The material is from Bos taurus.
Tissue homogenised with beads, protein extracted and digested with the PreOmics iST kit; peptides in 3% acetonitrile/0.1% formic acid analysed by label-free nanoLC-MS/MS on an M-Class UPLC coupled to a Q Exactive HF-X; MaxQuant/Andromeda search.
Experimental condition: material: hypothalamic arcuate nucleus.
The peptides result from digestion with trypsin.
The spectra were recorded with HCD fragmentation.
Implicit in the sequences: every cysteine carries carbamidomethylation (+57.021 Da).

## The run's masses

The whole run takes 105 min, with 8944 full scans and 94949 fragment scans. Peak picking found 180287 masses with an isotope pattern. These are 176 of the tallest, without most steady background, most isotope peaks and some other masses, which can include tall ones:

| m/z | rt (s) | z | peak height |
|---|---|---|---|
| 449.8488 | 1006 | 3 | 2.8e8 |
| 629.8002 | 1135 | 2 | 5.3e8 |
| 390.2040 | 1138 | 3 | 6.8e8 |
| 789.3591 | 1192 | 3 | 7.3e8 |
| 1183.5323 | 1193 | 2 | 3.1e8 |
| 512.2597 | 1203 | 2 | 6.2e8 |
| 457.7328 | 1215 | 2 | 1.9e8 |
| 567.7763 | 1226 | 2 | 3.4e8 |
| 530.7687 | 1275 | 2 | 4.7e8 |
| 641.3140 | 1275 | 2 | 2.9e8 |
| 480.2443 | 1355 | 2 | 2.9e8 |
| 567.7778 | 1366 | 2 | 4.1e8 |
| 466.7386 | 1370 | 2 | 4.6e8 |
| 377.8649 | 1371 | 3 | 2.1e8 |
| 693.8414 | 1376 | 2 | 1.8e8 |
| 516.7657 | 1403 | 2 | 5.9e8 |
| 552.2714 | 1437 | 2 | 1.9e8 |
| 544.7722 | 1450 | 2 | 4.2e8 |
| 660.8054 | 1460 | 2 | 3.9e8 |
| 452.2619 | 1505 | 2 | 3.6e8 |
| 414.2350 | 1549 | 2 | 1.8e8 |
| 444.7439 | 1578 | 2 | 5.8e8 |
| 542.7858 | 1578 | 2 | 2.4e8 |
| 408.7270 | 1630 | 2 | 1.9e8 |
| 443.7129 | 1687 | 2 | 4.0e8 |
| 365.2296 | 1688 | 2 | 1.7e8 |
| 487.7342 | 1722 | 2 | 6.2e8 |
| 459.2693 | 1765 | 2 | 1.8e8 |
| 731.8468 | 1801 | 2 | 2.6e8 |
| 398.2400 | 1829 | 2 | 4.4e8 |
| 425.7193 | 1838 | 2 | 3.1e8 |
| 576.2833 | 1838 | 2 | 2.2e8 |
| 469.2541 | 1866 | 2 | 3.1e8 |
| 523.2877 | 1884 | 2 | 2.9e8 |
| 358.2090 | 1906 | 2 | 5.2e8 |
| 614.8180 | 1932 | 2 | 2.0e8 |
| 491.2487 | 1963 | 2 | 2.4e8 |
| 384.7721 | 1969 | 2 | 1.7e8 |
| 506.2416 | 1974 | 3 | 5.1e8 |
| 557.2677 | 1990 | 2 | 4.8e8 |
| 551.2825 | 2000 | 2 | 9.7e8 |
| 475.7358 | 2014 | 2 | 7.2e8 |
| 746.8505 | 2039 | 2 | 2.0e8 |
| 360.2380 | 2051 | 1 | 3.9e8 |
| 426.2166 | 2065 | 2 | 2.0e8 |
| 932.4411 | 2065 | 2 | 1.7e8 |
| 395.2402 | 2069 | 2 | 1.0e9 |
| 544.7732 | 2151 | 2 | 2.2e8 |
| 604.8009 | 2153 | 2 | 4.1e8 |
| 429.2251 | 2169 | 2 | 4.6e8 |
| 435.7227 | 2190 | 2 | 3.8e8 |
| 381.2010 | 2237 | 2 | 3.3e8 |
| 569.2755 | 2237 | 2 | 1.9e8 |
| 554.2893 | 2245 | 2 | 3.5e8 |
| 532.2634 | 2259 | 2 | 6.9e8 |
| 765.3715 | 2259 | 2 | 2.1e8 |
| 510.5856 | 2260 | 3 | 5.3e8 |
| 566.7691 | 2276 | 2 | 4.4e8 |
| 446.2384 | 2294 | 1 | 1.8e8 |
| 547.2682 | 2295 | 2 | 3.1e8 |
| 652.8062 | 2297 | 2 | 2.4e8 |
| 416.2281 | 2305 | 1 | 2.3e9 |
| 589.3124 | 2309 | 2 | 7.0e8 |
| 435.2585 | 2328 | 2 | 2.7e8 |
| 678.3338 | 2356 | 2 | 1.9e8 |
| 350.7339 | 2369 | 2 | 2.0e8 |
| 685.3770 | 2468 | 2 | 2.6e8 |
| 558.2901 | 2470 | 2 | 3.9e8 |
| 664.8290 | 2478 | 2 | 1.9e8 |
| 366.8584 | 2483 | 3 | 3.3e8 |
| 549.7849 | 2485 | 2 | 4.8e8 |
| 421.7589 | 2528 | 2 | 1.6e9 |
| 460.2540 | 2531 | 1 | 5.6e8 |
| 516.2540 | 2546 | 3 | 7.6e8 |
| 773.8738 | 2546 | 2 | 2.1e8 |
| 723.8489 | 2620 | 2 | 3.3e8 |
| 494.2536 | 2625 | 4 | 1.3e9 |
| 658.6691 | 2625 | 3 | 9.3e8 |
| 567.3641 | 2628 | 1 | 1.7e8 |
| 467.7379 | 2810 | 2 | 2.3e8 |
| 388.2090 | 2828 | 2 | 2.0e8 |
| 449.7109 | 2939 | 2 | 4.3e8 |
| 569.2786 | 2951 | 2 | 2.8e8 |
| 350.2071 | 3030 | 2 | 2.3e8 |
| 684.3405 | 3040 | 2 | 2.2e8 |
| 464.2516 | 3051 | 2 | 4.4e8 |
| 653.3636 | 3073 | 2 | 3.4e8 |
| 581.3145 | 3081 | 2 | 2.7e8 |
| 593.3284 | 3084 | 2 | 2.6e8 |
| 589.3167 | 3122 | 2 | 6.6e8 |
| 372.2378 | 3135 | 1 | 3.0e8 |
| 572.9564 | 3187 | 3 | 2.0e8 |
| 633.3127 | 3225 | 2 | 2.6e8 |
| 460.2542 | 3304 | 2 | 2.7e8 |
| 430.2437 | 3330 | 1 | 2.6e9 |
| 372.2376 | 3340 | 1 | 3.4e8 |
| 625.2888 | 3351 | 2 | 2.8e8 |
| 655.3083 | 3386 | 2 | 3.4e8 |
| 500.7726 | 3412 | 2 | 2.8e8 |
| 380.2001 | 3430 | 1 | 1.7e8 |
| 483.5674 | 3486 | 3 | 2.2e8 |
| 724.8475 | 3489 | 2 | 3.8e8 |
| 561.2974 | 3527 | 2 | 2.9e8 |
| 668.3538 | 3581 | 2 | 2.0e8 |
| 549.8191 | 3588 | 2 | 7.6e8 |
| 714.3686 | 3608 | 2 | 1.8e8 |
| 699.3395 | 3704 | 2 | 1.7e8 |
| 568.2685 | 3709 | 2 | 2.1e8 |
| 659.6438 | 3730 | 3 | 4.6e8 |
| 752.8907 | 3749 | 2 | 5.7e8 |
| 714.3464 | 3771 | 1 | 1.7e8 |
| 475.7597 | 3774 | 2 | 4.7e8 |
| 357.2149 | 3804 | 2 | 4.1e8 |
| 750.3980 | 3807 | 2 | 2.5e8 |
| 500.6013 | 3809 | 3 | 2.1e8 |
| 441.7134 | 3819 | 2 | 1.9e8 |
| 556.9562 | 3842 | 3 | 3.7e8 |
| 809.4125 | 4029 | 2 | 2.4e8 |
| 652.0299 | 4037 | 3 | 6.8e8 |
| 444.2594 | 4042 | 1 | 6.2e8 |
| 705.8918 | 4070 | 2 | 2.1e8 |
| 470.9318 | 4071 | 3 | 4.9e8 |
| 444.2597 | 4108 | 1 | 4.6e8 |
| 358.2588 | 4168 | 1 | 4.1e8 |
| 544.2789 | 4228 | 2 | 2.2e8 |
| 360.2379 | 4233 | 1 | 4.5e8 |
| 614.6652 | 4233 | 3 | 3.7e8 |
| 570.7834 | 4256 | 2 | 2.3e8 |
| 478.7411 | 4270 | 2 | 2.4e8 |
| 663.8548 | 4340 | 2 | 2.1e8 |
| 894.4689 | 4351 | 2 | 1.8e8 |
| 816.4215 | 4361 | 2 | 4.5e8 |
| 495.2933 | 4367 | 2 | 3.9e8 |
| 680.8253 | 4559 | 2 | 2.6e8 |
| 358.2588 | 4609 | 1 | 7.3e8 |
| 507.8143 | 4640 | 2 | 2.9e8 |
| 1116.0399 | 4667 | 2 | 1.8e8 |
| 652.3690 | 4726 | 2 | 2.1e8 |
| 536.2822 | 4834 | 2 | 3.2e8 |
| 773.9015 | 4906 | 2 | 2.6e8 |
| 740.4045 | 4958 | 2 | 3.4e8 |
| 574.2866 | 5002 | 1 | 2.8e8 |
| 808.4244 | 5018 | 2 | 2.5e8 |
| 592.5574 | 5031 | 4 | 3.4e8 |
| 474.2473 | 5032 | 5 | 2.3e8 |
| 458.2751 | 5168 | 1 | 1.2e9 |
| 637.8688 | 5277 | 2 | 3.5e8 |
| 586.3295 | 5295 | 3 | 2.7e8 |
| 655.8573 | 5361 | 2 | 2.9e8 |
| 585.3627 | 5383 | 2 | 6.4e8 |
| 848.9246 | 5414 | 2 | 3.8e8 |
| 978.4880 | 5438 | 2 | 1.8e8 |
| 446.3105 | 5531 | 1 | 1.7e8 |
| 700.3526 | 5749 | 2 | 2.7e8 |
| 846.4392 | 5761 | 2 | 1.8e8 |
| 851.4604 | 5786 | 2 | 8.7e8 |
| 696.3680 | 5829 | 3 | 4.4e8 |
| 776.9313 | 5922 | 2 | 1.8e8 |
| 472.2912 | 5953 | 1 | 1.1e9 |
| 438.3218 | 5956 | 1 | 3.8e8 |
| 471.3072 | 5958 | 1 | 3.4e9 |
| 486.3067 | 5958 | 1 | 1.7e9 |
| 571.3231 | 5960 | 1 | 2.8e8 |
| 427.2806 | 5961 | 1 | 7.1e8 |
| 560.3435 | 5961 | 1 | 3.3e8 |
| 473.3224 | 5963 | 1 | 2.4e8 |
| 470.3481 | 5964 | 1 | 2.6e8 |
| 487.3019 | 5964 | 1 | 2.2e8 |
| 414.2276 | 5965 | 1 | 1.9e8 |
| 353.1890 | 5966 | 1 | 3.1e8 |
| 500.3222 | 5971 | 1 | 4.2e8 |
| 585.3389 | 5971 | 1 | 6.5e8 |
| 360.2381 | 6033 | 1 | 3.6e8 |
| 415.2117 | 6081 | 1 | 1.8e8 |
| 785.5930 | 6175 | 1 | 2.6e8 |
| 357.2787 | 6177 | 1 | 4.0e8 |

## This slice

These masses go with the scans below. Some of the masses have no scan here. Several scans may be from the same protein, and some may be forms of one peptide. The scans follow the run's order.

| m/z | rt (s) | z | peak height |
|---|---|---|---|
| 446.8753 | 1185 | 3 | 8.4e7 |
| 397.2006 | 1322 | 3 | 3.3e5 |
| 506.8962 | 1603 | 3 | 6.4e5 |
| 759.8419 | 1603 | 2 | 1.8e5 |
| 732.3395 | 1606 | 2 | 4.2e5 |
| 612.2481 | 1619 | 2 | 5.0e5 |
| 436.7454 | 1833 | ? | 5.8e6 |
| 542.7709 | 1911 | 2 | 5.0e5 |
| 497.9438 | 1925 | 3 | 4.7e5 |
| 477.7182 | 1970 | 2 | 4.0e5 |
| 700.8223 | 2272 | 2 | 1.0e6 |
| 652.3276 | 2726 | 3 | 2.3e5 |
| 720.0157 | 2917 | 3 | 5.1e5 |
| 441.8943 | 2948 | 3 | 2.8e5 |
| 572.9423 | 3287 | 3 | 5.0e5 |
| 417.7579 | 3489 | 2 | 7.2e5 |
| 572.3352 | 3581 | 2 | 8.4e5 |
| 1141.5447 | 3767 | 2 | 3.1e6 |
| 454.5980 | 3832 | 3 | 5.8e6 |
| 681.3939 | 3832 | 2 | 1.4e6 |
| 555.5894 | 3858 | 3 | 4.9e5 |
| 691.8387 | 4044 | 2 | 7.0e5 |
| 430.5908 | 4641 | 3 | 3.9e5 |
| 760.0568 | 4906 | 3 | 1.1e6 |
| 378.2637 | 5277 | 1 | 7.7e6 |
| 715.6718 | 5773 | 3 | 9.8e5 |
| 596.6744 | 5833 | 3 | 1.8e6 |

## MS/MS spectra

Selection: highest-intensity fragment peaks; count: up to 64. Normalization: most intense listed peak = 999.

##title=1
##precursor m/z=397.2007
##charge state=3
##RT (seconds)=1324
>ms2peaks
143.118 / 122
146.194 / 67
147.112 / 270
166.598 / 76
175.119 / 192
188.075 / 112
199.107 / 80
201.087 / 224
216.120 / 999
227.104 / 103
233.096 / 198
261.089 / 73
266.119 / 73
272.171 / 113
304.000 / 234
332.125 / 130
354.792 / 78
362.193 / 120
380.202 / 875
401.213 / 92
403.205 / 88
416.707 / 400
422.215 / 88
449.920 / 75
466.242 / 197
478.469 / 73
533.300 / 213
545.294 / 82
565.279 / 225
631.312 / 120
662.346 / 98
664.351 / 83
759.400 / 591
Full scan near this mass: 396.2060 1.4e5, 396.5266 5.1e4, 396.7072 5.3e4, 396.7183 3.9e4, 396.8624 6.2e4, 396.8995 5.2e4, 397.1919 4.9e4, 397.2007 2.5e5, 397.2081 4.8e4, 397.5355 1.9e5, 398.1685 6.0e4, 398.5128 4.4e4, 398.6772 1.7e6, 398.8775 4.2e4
Peptide candidates:
- MEAVPETERK (prob. 0.99)
From: (E3-independent) E2 ubiquitin-conjugating enzyme (UBE2O, F1N3I3)
Assigned peaks:
y1+ +K: 147.11
y4+ +TER: 533.30
y5+ +E: 662.35
y6+ +P: 759.40
y6++: 380.20
b2+ +ME: 261.09
b3+ +A: 332.13
a2+: 233.10

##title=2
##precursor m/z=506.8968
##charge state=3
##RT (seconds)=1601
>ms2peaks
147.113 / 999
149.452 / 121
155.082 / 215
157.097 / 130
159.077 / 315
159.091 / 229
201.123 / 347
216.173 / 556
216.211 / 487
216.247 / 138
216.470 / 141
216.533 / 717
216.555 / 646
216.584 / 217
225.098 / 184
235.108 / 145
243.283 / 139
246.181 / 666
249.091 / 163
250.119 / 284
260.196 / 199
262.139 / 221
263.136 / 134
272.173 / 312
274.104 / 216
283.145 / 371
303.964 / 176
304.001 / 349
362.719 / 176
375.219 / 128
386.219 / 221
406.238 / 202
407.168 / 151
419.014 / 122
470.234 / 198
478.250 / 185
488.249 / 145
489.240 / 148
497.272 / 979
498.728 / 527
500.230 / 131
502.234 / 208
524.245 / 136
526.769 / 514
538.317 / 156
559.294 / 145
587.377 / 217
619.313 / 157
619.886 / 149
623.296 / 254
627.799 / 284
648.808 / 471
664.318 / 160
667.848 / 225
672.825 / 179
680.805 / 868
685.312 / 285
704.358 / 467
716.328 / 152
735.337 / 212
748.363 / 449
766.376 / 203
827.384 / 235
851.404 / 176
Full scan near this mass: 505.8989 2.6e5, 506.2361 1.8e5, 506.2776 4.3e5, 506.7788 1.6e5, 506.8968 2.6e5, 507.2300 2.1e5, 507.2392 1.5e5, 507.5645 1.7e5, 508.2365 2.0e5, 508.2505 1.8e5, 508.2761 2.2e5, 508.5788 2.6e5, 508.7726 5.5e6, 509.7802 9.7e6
Peptide candidates:
- SADLEHDQTM[+15.9949]LDK (prob. 0.99)
From: CLIP-associating protein 1 (CLASP1, G3N2Y5)
Assigned peaks:
y1+ +K: 147.11
y2+ +D: 262.14
y3+ +L: 375.22
y5+ +TM[+15.9949]: 623.30
y8++ +HDQ: 502.23
y11++ +DLE: 680.81
y12++ +A: 716.33
b2+ +SA: 159.08
b3+ +D: 274.10
y11-CH4SO++: 648.81

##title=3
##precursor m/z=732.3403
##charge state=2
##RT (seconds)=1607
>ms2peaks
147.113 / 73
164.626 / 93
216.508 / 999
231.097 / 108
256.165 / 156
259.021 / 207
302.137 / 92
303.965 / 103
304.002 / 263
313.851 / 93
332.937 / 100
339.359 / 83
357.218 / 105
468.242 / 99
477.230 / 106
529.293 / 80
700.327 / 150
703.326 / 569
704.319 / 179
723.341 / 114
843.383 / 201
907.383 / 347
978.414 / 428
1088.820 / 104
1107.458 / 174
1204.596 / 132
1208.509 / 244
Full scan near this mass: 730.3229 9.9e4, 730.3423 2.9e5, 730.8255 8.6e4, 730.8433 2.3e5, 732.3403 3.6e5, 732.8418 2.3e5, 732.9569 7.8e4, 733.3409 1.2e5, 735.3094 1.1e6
Peptide candidates:
- AALTEAGM[+15.9949]PESAGDK (prob. 0.99)
From: (E3-independent) E2 ubiquitin-conjugating enzyme (UBE2O, F1N3I3)
Assigned peaks:
y1+ +K: 147.11
y5+: 477.23
y7+ +PE: 703.33
y9+ +GM[+15.9949]: 907.38
y10+ +A: 978.41
y11+ +E: 1107.46
y12+ +T: 1208.51
b3+ +AAL: 256.17
b4+ +T: 357.22
y3-NH3+: 302.14
y9-CH4SO+: 843.38
b5-H2O+: 468.24
internal TE: 231.10

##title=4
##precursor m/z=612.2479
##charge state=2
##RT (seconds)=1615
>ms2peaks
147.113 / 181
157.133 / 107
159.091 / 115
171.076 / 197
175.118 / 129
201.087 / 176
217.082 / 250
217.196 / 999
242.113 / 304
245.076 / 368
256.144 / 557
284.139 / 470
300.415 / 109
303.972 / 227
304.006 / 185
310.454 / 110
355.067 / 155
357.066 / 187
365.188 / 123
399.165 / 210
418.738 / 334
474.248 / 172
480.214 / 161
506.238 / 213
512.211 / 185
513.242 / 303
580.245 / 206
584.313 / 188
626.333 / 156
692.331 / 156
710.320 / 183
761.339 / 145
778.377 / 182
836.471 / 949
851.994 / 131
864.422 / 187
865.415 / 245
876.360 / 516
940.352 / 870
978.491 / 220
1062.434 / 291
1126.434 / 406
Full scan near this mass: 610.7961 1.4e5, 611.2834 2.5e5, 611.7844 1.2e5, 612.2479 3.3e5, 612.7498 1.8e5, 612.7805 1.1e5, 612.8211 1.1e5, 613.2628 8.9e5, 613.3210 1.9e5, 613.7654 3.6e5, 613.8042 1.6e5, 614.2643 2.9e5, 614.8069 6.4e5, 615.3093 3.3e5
Peptide candidates:
- PWDDETDM[+15.9949]AK (prob. 0.99)
From: Elongation factor 1-beta (EEF1B, Q5E983)
Assigned peaks:
y1+ +K: 147.11
y3+ +M[+15.9949]A: 365.19
y4+ +D: 480.21
y8+: 940.35
y9+ +W: 1126.43
b2+ +PW: 284.14
b3+ +D: 399.17
y8-CH4SO+: 876.36
y9-CH4SO+: 1062.43
a2+: 256.14
precursor-CH4SO++: 580.25
imm. W: 159.09

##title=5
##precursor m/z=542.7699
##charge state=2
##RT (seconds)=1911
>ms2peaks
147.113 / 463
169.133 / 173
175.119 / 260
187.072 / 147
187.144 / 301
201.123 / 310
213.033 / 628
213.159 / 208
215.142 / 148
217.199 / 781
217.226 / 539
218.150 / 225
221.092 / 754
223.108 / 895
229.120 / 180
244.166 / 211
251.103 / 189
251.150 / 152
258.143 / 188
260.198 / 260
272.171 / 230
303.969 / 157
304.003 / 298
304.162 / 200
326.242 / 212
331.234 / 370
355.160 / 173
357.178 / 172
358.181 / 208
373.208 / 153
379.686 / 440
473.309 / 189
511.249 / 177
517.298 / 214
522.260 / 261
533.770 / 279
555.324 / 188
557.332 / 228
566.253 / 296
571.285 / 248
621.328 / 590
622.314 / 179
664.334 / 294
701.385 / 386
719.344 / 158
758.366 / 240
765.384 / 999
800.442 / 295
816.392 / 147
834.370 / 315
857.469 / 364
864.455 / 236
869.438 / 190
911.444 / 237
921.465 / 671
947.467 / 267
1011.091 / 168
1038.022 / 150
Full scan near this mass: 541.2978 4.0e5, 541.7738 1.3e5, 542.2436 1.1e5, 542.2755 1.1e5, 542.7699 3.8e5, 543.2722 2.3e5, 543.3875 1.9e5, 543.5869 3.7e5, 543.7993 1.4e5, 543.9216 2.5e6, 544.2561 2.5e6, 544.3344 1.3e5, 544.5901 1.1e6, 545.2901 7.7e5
Peptide candidates:
- YGVTM[+15.9949]EQIK (prob. 0.99)
From: LysM and putative peptidoglycan-binding domain-containing protein 1 (LYSMD1, A0JNI1)
Assigned peaks:
y1+ +K: 147.11
y2+ +I: 260.20
y4+ +EQ: 517.30
y5+ +M[+15.9949]: 664.33
y6+ +T: 765.38
y7+ +V: 864.46
y8+ +G: 921.47
b2+ +YG: 221.09
y6-CH4SO+: 701.39
y8-CH4SO+: 857.47
precursor-H2O++: 533.77
internal GVT: 258.14

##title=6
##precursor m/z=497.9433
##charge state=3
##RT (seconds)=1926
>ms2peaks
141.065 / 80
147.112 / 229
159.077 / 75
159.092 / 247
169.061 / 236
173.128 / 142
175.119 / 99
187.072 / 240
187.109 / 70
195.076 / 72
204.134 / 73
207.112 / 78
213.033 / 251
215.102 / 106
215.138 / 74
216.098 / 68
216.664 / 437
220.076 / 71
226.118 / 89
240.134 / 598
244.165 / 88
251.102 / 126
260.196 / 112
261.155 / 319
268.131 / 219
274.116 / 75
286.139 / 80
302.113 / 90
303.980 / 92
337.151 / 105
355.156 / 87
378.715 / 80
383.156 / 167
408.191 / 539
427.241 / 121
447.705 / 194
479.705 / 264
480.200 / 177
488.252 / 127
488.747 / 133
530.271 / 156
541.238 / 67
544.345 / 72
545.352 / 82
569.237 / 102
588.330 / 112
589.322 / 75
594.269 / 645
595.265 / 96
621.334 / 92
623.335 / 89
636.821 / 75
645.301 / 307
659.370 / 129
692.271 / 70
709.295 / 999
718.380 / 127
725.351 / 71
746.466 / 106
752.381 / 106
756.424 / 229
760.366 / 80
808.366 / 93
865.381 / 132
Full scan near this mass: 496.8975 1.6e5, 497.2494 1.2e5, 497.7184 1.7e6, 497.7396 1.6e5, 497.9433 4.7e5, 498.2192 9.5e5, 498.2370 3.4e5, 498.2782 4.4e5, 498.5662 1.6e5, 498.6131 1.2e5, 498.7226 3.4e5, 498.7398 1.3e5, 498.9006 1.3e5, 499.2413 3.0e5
Peptide candidates:
- ITHVSTPPAGSVTPK (prob. 0.90)
From: PTB domain-containing engulfment adapter protein 1 (GULP1, A0A3Q1M7N7)
Assigned peaks:
y1+ +K: 147.11
y2+ +P: 244.17
y6+: 588.33
y7+ +A: 659.37
y8+ +P: 756.42
y8++: 378.72
y9++ +P: 427.24
b2+ +IT: 215.14
b6-H2O+: 621.33
b7-H2O+: 718.38

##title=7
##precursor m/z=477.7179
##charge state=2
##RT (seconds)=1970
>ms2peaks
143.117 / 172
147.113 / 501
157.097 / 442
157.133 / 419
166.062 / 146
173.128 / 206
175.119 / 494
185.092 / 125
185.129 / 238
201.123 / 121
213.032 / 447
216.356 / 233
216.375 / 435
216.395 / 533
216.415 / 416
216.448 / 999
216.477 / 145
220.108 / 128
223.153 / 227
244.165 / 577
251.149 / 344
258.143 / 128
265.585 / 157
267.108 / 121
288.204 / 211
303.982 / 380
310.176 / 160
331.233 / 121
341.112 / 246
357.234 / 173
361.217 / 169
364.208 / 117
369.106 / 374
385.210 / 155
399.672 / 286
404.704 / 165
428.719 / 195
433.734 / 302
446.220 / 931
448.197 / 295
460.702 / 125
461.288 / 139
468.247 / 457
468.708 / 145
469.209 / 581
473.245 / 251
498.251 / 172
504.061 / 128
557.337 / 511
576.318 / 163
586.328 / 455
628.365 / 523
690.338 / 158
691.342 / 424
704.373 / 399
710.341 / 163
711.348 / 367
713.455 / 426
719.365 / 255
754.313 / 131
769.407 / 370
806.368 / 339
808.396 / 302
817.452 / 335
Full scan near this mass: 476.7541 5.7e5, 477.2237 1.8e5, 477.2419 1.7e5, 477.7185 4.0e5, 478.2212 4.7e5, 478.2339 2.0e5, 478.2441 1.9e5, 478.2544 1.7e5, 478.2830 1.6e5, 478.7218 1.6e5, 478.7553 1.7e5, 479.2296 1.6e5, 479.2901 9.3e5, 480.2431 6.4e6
Peptide candidates: no reliable match

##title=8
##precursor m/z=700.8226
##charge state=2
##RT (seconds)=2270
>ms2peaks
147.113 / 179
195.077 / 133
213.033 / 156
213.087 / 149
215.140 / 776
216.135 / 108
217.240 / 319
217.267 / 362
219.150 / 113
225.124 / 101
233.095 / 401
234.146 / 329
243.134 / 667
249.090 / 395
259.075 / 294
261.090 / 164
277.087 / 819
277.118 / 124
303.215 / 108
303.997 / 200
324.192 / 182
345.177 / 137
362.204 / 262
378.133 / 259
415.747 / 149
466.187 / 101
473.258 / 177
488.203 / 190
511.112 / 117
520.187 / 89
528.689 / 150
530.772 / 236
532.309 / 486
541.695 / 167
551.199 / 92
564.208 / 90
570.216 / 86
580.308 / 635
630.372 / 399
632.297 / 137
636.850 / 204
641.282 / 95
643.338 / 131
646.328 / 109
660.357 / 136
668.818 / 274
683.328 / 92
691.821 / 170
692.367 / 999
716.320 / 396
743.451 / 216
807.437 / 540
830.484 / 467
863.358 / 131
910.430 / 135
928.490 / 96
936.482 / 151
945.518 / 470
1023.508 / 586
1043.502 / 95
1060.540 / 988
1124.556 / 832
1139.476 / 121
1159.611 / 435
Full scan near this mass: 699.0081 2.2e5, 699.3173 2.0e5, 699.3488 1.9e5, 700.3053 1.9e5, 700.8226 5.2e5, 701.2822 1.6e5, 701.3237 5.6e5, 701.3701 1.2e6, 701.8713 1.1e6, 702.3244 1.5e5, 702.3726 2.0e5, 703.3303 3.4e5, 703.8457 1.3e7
Peptide candidates:
- M[+15.9949]ETSEFQGLQSK (prob. 0.99)
From: IKBKB interacting protein (IKBIP, A0AAA9RXF3)
Assigned peaks:
y1+ +K: 147.11
y2+ +S: 234.15
y3+ +Q: 362.20
y5+ +GL: 532.31
y6+ +Q: 660.36
y7+ +F: 807.44
y8+ +E: 936.48
y9+ +S: 1023.51
y10+ +T: 1124.56
b2+ +M[+15.9949]E: 277.09
b3+ +T: 378.13
y2-H2O+: 216.14
y3-NH3+: 345.18
y6-NH3+: 643.34
b2-CH4SO+: 213.09
b2-H2O+: 259.08
a2+: 249.09
precursor-CH4SO++: 668.82
precursor-H2O++: 691.82

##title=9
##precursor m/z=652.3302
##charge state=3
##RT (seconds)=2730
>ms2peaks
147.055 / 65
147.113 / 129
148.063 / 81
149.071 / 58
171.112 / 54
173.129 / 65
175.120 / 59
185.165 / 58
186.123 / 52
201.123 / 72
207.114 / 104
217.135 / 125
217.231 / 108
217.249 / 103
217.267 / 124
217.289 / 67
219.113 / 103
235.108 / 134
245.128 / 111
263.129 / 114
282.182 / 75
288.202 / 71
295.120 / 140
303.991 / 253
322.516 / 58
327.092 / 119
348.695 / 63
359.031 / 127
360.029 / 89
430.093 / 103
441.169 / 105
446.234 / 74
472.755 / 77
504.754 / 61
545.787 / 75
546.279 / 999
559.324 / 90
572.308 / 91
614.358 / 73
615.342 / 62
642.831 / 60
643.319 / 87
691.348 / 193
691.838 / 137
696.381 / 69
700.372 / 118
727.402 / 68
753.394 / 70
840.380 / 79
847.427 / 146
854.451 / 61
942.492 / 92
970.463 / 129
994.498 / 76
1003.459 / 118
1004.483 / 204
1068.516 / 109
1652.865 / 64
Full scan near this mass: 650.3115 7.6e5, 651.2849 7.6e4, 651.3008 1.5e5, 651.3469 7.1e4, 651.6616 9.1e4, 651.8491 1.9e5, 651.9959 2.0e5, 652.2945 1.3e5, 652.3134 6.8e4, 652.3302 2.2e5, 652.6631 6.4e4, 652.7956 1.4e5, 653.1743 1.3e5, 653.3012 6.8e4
Peptide candidates:
- KGESGIPGEDSSLHLSSPR at M+2 (prob. 0.90)
From: LysM and putative peptidoglycan-binding domain-containing protein 1 (LYSMD1, A0JNI1)
Assigned peaks:
y1+ +R: 175.12
y4+ +SSP: 446.23
y5+ +L: 559.32
y6+ +H: 696.38
y6++: 348.70
y13++: 691.35
b2+ +KG: 186.12
b6+: 572.31
b10+: 970.46

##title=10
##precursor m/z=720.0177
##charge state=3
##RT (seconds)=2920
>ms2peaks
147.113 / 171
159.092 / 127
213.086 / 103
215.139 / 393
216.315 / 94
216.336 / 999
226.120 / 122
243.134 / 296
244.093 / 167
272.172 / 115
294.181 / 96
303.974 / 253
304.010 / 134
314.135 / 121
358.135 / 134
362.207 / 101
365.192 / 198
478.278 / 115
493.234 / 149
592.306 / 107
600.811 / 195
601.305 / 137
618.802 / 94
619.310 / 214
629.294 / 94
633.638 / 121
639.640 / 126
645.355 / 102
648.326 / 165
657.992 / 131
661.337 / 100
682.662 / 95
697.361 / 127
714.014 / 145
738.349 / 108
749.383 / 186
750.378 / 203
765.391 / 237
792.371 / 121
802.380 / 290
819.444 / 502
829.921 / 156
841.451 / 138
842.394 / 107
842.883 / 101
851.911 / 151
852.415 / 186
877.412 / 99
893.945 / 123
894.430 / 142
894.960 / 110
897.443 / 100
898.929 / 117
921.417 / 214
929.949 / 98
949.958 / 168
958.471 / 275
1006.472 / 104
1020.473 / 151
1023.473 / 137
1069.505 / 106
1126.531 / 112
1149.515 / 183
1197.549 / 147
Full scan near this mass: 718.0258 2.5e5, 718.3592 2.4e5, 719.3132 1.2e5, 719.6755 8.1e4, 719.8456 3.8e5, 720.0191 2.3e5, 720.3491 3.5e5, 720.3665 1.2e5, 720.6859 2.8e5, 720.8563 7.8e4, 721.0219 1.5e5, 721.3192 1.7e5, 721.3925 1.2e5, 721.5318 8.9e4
Peptide candidates:
- LEEEQHALFARDEDLTNK (prob. 0.90)
From: IKBKB interacting protein (IKBIP, A0AAA9RXF3)
Assigned peaks:
y1+ +K: 147.11
y3+ +TN: 362.21
y11++: 661.34
y13++ +HA: 765.39
y15++ +EQ: 893.95
y16++ +E: 958.47
b2+ +LE: 243.13
b14++: 842.39
b15++ +L: 898.93
b17++ +TN: 1006.47
y16-NH3++: 949.96
a2+: 215.14
precursor-H2O+++: 714.01

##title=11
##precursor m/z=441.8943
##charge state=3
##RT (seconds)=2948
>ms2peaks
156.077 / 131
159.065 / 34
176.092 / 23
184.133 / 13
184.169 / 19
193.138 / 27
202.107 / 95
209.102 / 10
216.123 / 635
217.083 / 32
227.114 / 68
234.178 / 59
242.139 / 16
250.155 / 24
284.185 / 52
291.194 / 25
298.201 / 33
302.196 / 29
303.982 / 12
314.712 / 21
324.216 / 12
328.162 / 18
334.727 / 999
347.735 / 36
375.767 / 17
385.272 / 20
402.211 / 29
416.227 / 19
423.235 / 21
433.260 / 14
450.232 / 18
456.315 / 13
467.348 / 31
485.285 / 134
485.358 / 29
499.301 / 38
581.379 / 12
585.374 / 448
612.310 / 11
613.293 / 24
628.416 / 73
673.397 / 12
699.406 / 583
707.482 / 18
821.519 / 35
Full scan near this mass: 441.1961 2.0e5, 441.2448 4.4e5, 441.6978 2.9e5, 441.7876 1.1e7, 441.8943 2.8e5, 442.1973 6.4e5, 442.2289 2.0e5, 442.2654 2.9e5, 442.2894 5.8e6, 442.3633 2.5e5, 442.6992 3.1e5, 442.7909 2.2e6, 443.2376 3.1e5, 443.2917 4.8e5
Peptide candidates:
- VHDFIVYSSTR (prob. 0.90)
From: IKBKB interacting protein (IKBIP, A0AAA9RXF3)
Assigned peaks:
y4+: 450.23
y5+ +Y: 613.29
b5+: 612.31

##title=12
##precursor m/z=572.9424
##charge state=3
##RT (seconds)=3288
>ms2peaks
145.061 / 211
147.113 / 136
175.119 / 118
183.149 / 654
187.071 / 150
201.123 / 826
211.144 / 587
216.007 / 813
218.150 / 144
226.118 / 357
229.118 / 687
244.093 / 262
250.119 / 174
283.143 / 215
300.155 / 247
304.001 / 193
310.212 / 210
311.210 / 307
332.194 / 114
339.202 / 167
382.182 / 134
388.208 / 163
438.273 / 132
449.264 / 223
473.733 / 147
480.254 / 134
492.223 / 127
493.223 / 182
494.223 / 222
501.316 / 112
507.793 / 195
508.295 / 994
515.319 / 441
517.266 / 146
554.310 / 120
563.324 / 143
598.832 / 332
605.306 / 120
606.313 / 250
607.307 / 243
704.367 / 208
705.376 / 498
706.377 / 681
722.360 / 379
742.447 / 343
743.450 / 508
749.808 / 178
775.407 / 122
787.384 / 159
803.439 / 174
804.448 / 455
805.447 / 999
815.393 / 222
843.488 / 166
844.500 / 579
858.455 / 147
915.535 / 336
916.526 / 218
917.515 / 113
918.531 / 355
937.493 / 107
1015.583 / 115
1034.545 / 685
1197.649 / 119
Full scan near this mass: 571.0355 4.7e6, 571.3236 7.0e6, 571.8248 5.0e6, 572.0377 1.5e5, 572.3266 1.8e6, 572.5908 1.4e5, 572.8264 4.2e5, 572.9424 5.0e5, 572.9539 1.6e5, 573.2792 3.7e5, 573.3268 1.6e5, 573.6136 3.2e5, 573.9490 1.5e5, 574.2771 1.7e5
Peptide candidates:
- SGEGSQHPFGTMNIVR (prob. 0.90)
From: Protein Hikeshi (HIKESHI, Q56JY0)
Assigned peaks:
y1+ +R: 175.12
y4+ +NIV: 501.32
y8+: 937.49
y9+ +P: 1034.55
y13++: 722.36
y15++ +GE: 815.39
b2+ +SG: 145.06

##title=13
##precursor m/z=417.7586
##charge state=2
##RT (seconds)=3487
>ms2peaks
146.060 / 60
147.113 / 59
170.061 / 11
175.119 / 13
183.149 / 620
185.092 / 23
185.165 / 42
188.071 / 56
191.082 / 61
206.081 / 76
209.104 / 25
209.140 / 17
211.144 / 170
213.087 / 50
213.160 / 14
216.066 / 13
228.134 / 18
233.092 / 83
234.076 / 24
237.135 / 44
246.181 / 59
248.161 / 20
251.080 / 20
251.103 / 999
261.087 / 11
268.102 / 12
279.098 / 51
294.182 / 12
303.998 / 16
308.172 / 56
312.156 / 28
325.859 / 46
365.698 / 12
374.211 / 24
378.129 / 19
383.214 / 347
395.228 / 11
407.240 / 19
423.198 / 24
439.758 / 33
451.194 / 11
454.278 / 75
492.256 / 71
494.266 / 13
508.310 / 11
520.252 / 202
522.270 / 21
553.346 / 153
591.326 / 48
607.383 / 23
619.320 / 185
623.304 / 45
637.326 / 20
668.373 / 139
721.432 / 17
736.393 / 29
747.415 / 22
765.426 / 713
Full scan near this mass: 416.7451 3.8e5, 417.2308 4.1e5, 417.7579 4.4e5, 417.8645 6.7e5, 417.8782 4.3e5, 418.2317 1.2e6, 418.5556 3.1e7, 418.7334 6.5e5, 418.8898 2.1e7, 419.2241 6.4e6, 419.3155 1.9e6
Peptide candidates:
- LNVIFTK (prob. 0.90)
From: CLIP-associating protein 1 (CLASP1, G3N2Y5)
Assigned peaks:
y1+ +K: 147.11
y2+ +T: 248.16
y3+ +F: 395.23
y4+ +I: 508.31
y5+ +V: 607.38
y6+ +N: 721.43
b2+ +LN: 228.13
Likely interfering peptide: DYPLPDVAHVK (3+, m/z 418.56): y2+ 246.18, b2+ 279.10, y4+ 454.28, y5+ 553.35, y6+ 668.37, y7+ 765.43

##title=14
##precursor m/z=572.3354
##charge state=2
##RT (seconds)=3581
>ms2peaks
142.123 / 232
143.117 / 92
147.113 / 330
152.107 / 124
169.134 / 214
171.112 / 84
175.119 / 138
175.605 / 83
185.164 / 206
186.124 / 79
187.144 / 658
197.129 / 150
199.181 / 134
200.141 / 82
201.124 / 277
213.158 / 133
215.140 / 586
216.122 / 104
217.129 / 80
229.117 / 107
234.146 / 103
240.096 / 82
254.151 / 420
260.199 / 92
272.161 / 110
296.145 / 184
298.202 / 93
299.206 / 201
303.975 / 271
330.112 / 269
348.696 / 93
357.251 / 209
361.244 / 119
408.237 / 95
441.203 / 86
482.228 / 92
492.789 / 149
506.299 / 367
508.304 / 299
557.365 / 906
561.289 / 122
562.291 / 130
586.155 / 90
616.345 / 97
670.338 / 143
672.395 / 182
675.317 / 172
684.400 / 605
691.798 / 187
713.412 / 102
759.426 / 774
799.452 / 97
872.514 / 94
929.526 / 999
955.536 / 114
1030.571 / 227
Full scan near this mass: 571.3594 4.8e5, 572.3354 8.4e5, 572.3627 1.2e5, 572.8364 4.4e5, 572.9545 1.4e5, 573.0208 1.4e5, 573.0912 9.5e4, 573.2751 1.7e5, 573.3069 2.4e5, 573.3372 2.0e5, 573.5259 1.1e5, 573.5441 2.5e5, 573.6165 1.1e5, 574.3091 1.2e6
Peptide candidates:
- LTGISDPVTIK (prob. 0.99)
From: Olfactomedin 1 (OLFM1, A0AAA9SMS0)
Assigned peaks:
y1+ +K: 147.11
y2+ +I: 260.20
y3+ +T: 361.24
y5+ +PV: 557.37
y6+ +D: 672.40
y7+ +S: 759.43
y8+ +I: 872.51
y9+ +G: 929.53
y10+ +T: 1030.57
b2+ +LT: 215.14
b3+ +G: 272.16
b2-H2O+: 197.13
b3-H2O+: 254.15
a2+: 187.14
internal GI-CO: 143.12
internal GI: 171.11
internal IS: 201.12

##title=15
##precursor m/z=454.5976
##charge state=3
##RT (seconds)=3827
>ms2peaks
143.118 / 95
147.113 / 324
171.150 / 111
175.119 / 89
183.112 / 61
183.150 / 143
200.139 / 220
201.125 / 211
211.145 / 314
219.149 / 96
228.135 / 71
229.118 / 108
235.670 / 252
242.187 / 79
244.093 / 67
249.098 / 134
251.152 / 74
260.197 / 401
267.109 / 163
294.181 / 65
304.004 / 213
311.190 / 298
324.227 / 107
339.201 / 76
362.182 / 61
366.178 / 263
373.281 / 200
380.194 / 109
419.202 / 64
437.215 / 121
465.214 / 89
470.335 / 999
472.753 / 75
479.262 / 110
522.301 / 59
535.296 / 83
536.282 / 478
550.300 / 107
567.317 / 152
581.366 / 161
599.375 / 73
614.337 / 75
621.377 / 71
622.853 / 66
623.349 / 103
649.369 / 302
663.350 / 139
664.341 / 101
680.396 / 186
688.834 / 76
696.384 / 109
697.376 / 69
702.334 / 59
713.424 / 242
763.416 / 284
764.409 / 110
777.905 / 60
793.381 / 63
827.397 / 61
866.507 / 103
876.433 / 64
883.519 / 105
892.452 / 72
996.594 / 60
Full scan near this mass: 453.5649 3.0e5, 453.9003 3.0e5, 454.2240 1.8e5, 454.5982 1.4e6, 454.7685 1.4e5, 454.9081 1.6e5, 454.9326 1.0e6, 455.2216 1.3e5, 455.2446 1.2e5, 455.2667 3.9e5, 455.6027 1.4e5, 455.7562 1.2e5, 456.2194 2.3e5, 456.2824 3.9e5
Peptide candidates:
- VEHLGLNEPLLK (prob. 0.99)
From: Major histocompatibility complex, class II, DR alpha (BOLA-DRA, F6QPB9)
Assigned peaks:
y1+ +K: 147.11
y2+ +L: 260.20
y3+ +L: 373.28
y4+ +P: 470.34
y4++: 235.67
y5+ +E: 599.38
y6+ +N: 713.42
y8+ +GL: 883.52
b2+ +VE: 229.12
b3+ +H: 366.18
b4+ +L: 479.26
b5+ +G: 536.28
b6+ +L: 649.37
b7+ +N: 763.42
b8+ +E: 892.45
y2-H2O+: 242.19
y5-H2O+: 581.37
y11-H2O++: 622.85
y11-NH3++: 623.35
a2+: 201.13
a6+: 621.38
internal PL-CO: 183.15
internal LN-CO: 200.14
internal PL: 211.15
internal LN: 228.14
internal NE: 244.09
internal EH-H2O: 249.10
internal HL: 251.15
internal EH: 267.11
internal PLL: 324.23
internal EHL-H2O: 362.18
internal EHL: 380.19
internal EHLG: 437.22

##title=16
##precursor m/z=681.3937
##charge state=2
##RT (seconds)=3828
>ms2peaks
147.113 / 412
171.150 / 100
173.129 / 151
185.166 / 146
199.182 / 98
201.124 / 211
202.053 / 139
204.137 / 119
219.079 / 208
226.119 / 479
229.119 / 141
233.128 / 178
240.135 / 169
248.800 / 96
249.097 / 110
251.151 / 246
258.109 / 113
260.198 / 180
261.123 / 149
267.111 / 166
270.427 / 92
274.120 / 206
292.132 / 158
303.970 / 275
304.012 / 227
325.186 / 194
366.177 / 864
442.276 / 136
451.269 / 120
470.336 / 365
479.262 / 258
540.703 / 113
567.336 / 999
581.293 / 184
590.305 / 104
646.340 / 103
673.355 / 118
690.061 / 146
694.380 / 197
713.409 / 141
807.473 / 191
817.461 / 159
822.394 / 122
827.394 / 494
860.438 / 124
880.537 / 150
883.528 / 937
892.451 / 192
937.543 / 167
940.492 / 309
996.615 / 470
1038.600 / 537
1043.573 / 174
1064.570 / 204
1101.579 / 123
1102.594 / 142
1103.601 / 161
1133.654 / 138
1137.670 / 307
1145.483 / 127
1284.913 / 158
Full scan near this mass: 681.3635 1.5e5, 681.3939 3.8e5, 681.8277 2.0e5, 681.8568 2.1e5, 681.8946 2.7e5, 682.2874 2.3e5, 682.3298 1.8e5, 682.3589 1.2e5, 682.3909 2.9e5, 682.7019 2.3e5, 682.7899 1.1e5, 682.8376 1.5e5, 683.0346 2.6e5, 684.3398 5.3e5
Same neutral mass as scan 15, in a different charge state and at about the same time. The peaks in common include that scan's b3+, b4+, b8+, y1+, y2+, y4+, y6+ and y8+.
Peptide candidates:
- VEHLGLNEPLLK (prob. 0.99)
From: Major histocompatibility complex, class II, DR alpha (BOLA-DRA, F6QPB9)
Assigned peaks:
y1+ +K: 147.11
y2+ +L: 260.20
y4+ +PL: 470.34
y6+ +NE: 713.41
y8+ +GL: 883.53
y9+ +L: 996.62
y10+ +H: 1133.65
y10++: 567.34
b2+ +VE: 229.12
b3+ +H: 366.18
b4+ +L: 479.26
b6++ +GL: 325.19
b8+ +NE: 892.45
b10+ +PL: 1102.59
a2+: 201.12
a4+: 451.27
internal EH-H2O: 249.10
internal HL: 251.15
internal EH: 267.11
b10+ isotope: 1103.60

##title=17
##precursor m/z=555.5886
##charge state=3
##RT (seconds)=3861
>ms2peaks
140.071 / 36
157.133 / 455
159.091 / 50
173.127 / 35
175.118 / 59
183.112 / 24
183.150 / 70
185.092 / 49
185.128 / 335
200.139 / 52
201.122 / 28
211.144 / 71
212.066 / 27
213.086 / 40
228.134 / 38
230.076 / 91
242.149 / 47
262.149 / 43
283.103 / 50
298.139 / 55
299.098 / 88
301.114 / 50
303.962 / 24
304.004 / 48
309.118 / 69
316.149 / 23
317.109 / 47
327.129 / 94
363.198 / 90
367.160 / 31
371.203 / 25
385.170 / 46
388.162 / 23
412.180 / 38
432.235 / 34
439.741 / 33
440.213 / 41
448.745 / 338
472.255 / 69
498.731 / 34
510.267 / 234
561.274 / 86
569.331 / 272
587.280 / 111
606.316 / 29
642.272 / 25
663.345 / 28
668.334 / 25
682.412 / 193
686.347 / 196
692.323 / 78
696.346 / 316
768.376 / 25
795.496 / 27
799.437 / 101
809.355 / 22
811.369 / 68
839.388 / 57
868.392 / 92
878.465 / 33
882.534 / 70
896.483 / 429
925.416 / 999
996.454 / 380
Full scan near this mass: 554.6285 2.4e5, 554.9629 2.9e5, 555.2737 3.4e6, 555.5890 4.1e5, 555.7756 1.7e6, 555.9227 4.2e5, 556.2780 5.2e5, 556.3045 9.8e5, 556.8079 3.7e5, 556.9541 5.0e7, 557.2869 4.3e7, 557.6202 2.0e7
Peptide candidates:
- QHVGSSTEFMEAWR (prob. 0.90)
From: Calretinin (CALB2, Q3ZBY3)
Assigned peaks:
y1+ +R: 175.12
y3+ +AW: 432.24
y4+ +E: 561.27
y5+ +M: 692.32
y6+ +F: 839.39
y11-NH3++: 642.27
imm. W: 159.09
Likely interfering peptide: LAGGDWFTSR (2+, m/z 555.27): b2+ 185.13, b3+ 242.15, y2+ 262.15, y3+ 363.20, y4+ 510.27, y5+ 696.35, y6+ 811.37, y7+ 868.39, y8+ 925.42, y9+ 996.45

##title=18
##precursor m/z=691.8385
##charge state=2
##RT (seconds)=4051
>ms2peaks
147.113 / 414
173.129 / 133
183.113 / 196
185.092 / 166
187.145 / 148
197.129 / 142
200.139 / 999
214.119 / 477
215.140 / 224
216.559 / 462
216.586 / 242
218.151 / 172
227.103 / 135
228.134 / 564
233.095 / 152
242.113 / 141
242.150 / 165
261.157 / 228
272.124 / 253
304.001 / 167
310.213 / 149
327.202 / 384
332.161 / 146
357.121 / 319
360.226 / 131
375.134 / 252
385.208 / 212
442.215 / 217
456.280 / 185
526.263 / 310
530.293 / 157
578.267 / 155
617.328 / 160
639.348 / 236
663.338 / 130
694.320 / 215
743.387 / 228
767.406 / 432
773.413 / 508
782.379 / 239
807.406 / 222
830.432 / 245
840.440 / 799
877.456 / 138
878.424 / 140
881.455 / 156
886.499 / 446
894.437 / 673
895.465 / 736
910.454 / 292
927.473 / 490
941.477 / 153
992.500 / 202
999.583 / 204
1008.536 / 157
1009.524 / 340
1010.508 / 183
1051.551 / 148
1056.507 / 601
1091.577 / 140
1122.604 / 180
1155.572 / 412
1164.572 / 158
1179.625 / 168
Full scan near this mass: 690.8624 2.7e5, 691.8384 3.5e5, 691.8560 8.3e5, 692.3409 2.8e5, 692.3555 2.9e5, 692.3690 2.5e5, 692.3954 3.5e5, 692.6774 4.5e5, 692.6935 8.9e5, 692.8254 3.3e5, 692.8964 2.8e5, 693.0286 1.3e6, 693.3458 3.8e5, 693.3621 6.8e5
Peptide candidates:
- EMNIQQLTSYR (prob. 0.99)
From: Calretinin (CALB2, Q3ZBY3)
Assigned peaks:
y4+: 526.26
y5+ +L: 639.35
y6+ +Q: 767.41
y7+ +Q: 895.47
b3+ +EMN: 375.13
y7-H2O+: 877.46
b3-H2O+: 357.12
a2+: 233.10
Likely interfering peptide: EAALILGVSPTANK (2+, m/z 692.40): y1+ 147.11, y2+ 261.16, b3+ 272.12, b4+ 385.21, y5+ 530.29, y6+ 617.33, y8+ 773.41, y9+ 886.50, y10+ 999.58

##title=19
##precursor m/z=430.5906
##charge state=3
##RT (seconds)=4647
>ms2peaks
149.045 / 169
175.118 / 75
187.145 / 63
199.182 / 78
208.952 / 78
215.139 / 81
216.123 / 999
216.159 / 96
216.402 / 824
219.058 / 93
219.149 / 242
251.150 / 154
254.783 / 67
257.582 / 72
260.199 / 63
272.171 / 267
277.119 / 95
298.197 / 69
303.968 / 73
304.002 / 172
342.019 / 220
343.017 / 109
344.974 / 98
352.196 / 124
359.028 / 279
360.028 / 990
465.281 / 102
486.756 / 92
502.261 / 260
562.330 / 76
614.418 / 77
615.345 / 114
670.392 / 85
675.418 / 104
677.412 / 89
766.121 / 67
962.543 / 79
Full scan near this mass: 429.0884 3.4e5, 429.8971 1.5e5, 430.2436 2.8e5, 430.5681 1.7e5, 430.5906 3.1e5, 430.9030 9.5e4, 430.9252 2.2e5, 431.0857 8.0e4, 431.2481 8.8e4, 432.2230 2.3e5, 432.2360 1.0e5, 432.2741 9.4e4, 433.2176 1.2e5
Peptide candidates:
- TLHIPILTEPR (prob. 0.99)
From: LysM and putative peptidoglycan-binding domain-containing protein 1 (LYSMD1, A0JNI1)
Assigned peaks:
y1+ +R: 175.12
y2+ +P: 272.17
y4+ +TE: 502.26
y5+ +L: 615.35
b2+ +TL: 215.14
b3+ +H: 352.20
b4+ +I: 465.28
b5+ +P: 562.33
b6+ +I: 675.42
a2+: 187.15

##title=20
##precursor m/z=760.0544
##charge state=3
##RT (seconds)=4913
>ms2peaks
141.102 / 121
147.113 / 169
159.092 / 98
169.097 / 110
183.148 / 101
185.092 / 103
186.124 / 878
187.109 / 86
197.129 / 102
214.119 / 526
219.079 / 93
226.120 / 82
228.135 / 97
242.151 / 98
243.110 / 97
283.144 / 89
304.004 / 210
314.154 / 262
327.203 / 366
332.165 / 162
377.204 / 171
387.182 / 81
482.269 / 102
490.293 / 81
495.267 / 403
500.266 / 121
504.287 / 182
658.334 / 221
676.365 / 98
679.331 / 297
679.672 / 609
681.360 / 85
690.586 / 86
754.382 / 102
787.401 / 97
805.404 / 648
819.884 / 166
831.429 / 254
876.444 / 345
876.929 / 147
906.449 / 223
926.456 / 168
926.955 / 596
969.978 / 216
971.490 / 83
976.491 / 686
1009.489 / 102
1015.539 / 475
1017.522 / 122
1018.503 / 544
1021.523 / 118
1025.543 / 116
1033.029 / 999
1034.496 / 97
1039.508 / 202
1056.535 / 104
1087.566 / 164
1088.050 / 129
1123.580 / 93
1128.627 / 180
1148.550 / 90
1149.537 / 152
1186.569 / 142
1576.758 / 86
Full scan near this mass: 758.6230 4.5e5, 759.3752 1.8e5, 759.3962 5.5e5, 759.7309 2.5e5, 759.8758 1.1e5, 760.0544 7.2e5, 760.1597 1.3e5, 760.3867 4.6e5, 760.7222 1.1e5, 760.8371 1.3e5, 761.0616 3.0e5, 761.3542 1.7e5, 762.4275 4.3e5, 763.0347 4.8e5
Peptide candidates:
- NVLVTLYERDEDNNLLTEK (prob. 0.90)
From: SPARC (SPARC, P13213)
Assigned peaks:
y1+ +K: 147.11
y3+ +TE: 377.20
y4+ +L: 490.29
y13++: 819.88
y15++ +TL: 926.96
y16++ +V: 976.49
y17++ +L: 1033.03
b2+ +NV: 214.12
b3+ +L: 327.20
b11-NH3++: 658.33
a2+: 186.12
precursor-NH3+++: 754.38

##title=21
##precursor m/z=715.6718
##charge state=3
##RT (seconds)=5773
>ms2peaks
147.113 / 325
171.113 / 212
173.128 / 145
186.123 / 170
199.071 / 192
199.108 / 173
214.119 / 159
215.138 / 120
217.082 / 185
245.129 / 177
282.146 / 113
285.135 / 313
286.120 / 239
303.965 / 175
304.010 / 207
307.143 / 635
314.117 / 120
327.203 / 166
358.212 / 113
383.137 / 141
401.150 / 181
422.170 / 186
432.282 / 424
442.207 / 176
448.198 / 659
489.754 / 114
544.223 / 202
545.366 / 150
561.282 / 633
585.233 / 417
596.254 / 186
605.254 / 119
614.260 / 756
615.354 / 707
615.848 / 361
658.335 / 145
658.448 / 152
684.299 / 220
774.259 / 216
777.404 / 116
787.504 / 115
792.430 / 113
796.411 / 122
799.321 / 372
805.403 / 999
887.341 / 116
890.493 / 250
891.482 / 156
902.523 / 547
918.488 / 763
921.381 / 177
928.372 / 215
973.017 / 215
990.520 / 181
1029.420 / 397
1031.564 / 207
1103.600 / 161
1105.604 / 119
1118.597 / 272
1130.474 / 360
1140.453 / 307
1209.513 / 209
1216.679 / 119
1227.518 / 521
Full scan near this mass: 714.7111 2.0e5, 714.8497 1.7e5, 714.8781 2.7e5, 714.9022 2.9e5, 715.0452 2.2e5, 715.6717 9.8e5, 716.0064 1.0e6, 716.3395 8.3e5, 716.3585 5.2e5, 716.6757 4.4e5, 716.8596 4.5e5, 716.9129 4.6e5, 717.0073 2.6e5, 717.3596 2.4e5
Peptide candidates:
- FHYLPFLPTTEDVYDCK (prob. 0.99)
From: Major histocompatibility complex, class II, DR alpha (BOLA-DRA, F6QPB9)
Assigned peaks:
y1+ +K: 147.11
y2+ +C: 307.14
y3+ +D: 422.17
y4+ +Y: 585.23
y5+ +V: 684.30
y7+ +ED: 928.37
y8+ +T: 1029.42
y9+ +T: 1130.47
y10+ +P: 1227.52
y10++: 614.26
b2+ +FH: 285.14
b3+ +Y: 448.20
b4+ +L: 561.28
b5+ +P: 658.34
b6+ +F: 805.40
b7+ +L: 918.49
y10-H2O+: 1209.51
y10-H2O++: 605.25
a6+: 777.40
a7+: 890.49
internal PT-CO: 171.11
internal PT: 199.11
internal PF: 245.13
internal LPF: 358.21
internal PTTED: 544.22

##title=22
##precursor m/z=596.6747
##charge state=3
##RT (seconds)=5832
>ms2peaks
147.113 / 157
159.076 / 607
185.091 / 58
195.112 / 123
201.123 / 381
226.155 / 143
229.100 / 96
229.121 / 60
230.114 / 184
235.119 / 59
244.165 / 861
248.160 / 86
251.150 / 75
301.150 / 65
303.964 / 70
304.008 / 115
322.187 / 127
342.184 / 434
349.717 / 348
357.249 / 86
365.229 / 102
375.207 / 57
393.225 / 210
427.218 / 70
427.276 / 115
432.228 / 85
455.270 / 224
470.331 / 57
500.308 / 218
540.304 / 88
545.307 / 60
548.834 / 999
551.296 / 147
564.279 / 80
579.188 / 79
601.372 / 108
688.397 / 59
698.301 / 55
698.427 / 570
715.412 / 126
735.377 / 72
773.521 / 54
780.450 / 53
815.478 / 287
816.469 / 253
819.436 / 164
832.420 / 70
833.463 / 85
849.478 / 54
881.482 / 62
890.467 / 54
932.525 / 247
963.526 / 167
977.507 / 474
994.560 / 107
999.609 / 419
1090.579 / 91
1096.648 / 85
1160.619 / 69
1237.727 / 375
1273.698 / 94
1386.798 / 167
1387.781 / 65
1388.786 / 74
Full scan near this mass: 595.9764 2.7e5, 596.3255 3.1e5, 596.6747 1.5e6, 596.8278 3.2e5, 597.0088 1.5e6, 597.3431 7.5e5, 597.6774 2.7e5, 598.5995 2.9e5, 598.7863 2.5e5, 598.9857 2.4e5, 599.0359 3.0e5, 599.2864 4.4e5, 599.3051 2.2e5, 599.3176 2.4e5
Peptide candidates:
- SAAAIHPSLEIPMLIPK (prob. 0.99)
From: Phosphoribosyl pyrophosphate synthase-associated protein 2 (PRPSAP2, A2VDS0)
Assigned peaks:
y1+ +K: 147.11
y2+ +P: 244.17
y3+ +I: 357.25
y4+ +L: 470.33
y5+ +M: 601.37
y6+ +P: 698.43
y6++: 349.72
y11+: 1237.73
y15++: 815.48
b2+ +SA: 159.08
b3+ +A: 230.11
b4+ +A: 301.15
b6+ +IH: 551.30
b8+ +PS: 735.38
b10+ +LE: 977.51
b11+ +I: 1090.58
y2-H2O+: 226.16
internal AIH: 322.19
internal IPM: 342.18
internal AAIH: 393.23
internal PSLE: 427.22
internal IPML: 455.27
internal PSLEI: 540.30
Likely interfering peptide: DIFTGLIGPMK (2+, m/z 596.33): y3+ 375.21, y4+ 432.23, y5+ 545.31, y7+ 715.41, y8+ 816.47

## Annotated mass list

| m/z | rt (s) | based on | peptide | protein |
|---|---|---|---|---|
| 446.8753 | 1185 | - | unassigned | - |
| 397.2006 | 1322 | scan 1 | MEAVPETERK | UBE2O |
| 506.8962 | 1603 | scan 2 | SADLEHDQTM[+15.9949]LDK | CLASP1 |
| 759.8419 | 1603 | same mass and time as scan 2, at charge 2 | SADLEHDQTM[+15.9949]LDK | CLASP1 |
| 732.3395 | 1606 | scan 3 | AALTEAGM[+15.9949]PESAGDK | UBE2O |
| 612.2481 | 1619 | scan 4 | PWDDETDM[+15.9949]AK | EEF1B |
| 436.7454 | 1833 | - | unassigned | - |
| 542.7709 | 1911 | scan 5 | YGVTM[+15.9949]EQIK | LYSMD1 |
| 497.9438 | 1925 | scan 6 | ITHVSTPPAGSVTPK | GULP1 |
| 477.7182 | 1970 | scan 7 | unassigned | - |
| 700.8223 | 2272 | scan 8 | M[+15.9949]ETSEFQGLQSK | IKBIP |
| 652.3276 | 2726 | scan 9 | KGESGIPGEDSSLHLSSPR at M+2 | LYSMD1 |
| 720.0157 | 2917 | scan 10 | LEEEQHALFARDEDLTNK | IKBIP |
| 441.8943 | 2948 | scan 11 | VHDFIVYSSTR | IKBIP |
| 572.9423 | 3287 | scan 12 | SGEGSQHPFGTMNIVR | HIKESHI |
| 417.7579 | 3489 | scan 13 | LNVIFTK | CLASP1 |
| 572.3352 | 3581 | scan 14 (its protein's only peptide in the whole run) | LTGISDPVTIK | OLFM1 (rests on one peptide) |
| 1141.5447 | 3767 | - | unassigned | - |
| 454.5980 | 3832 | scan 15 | VEHLGLNEPLLK | BOLA-DRA |
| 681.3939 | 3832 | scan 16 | VEHLGLNEPLLK | BOLA-DRA |
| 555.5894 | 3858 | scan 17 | QHVGSSTEFMEAWR | CALB2 |
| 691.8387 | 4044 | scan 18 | EMNIQQLTSYR | CALB2 |
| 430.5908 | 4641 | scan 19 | TLHIPILTEPR | LYSMD1 |
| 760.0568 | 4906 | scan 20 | NVLVTLYERDEDNNLLTEK | SPARC |
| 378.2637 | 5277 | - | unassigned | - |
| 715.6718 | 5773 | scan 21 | FHYLPFLPTTEDVYDCK | BOLA-DRA |
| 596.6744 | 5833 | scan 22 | SAAAIHPSLEIPMLIPK | PRPSAP2 |

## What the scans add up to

- Scans 1 and 3: 2 peptides of (E3-independent) E2 ubiquitin-conjugating enzyme (UBE2O, F1N3I3). These scans cover residues 878-887 and 1273-1287 of its 1287 residues.
- Scans 2 and 13: 2 peptides of CLIP-associating protein 1 (CLASP1, G3N2Y5). These scans cover residues 37-49 and 216-222 of its 1561 residues.
- Scans 5, 9 and 19: 3 peptides of LysM and putative peptidoglycan-binding domain-containing protein 1 (LYSMD1, A0JNI1). These scans cover residues 57-65, 81-91 and 176-194 of its 225 residues.
- Scans 8, 10 and 11: 3 peptides of IKBKB interacting protein (IKBIP, A0AAA9RXF3). These scans cover residues 99-110, 259-276 and 366-376 of its 395 residues.
- Scans 15, 16 and 21: 2 peptides of Major histocompatibility complex, class II, DR alpha (BOLA-DRA, F6QPB9). These scans cover residues 190-218 of its 271 residues.
- Scans 17 and 18: 2 peptides of Calretinin (CALB2, Q3ZBY3). These scans cover residues 104-117 and 234-244 of its 271 residues.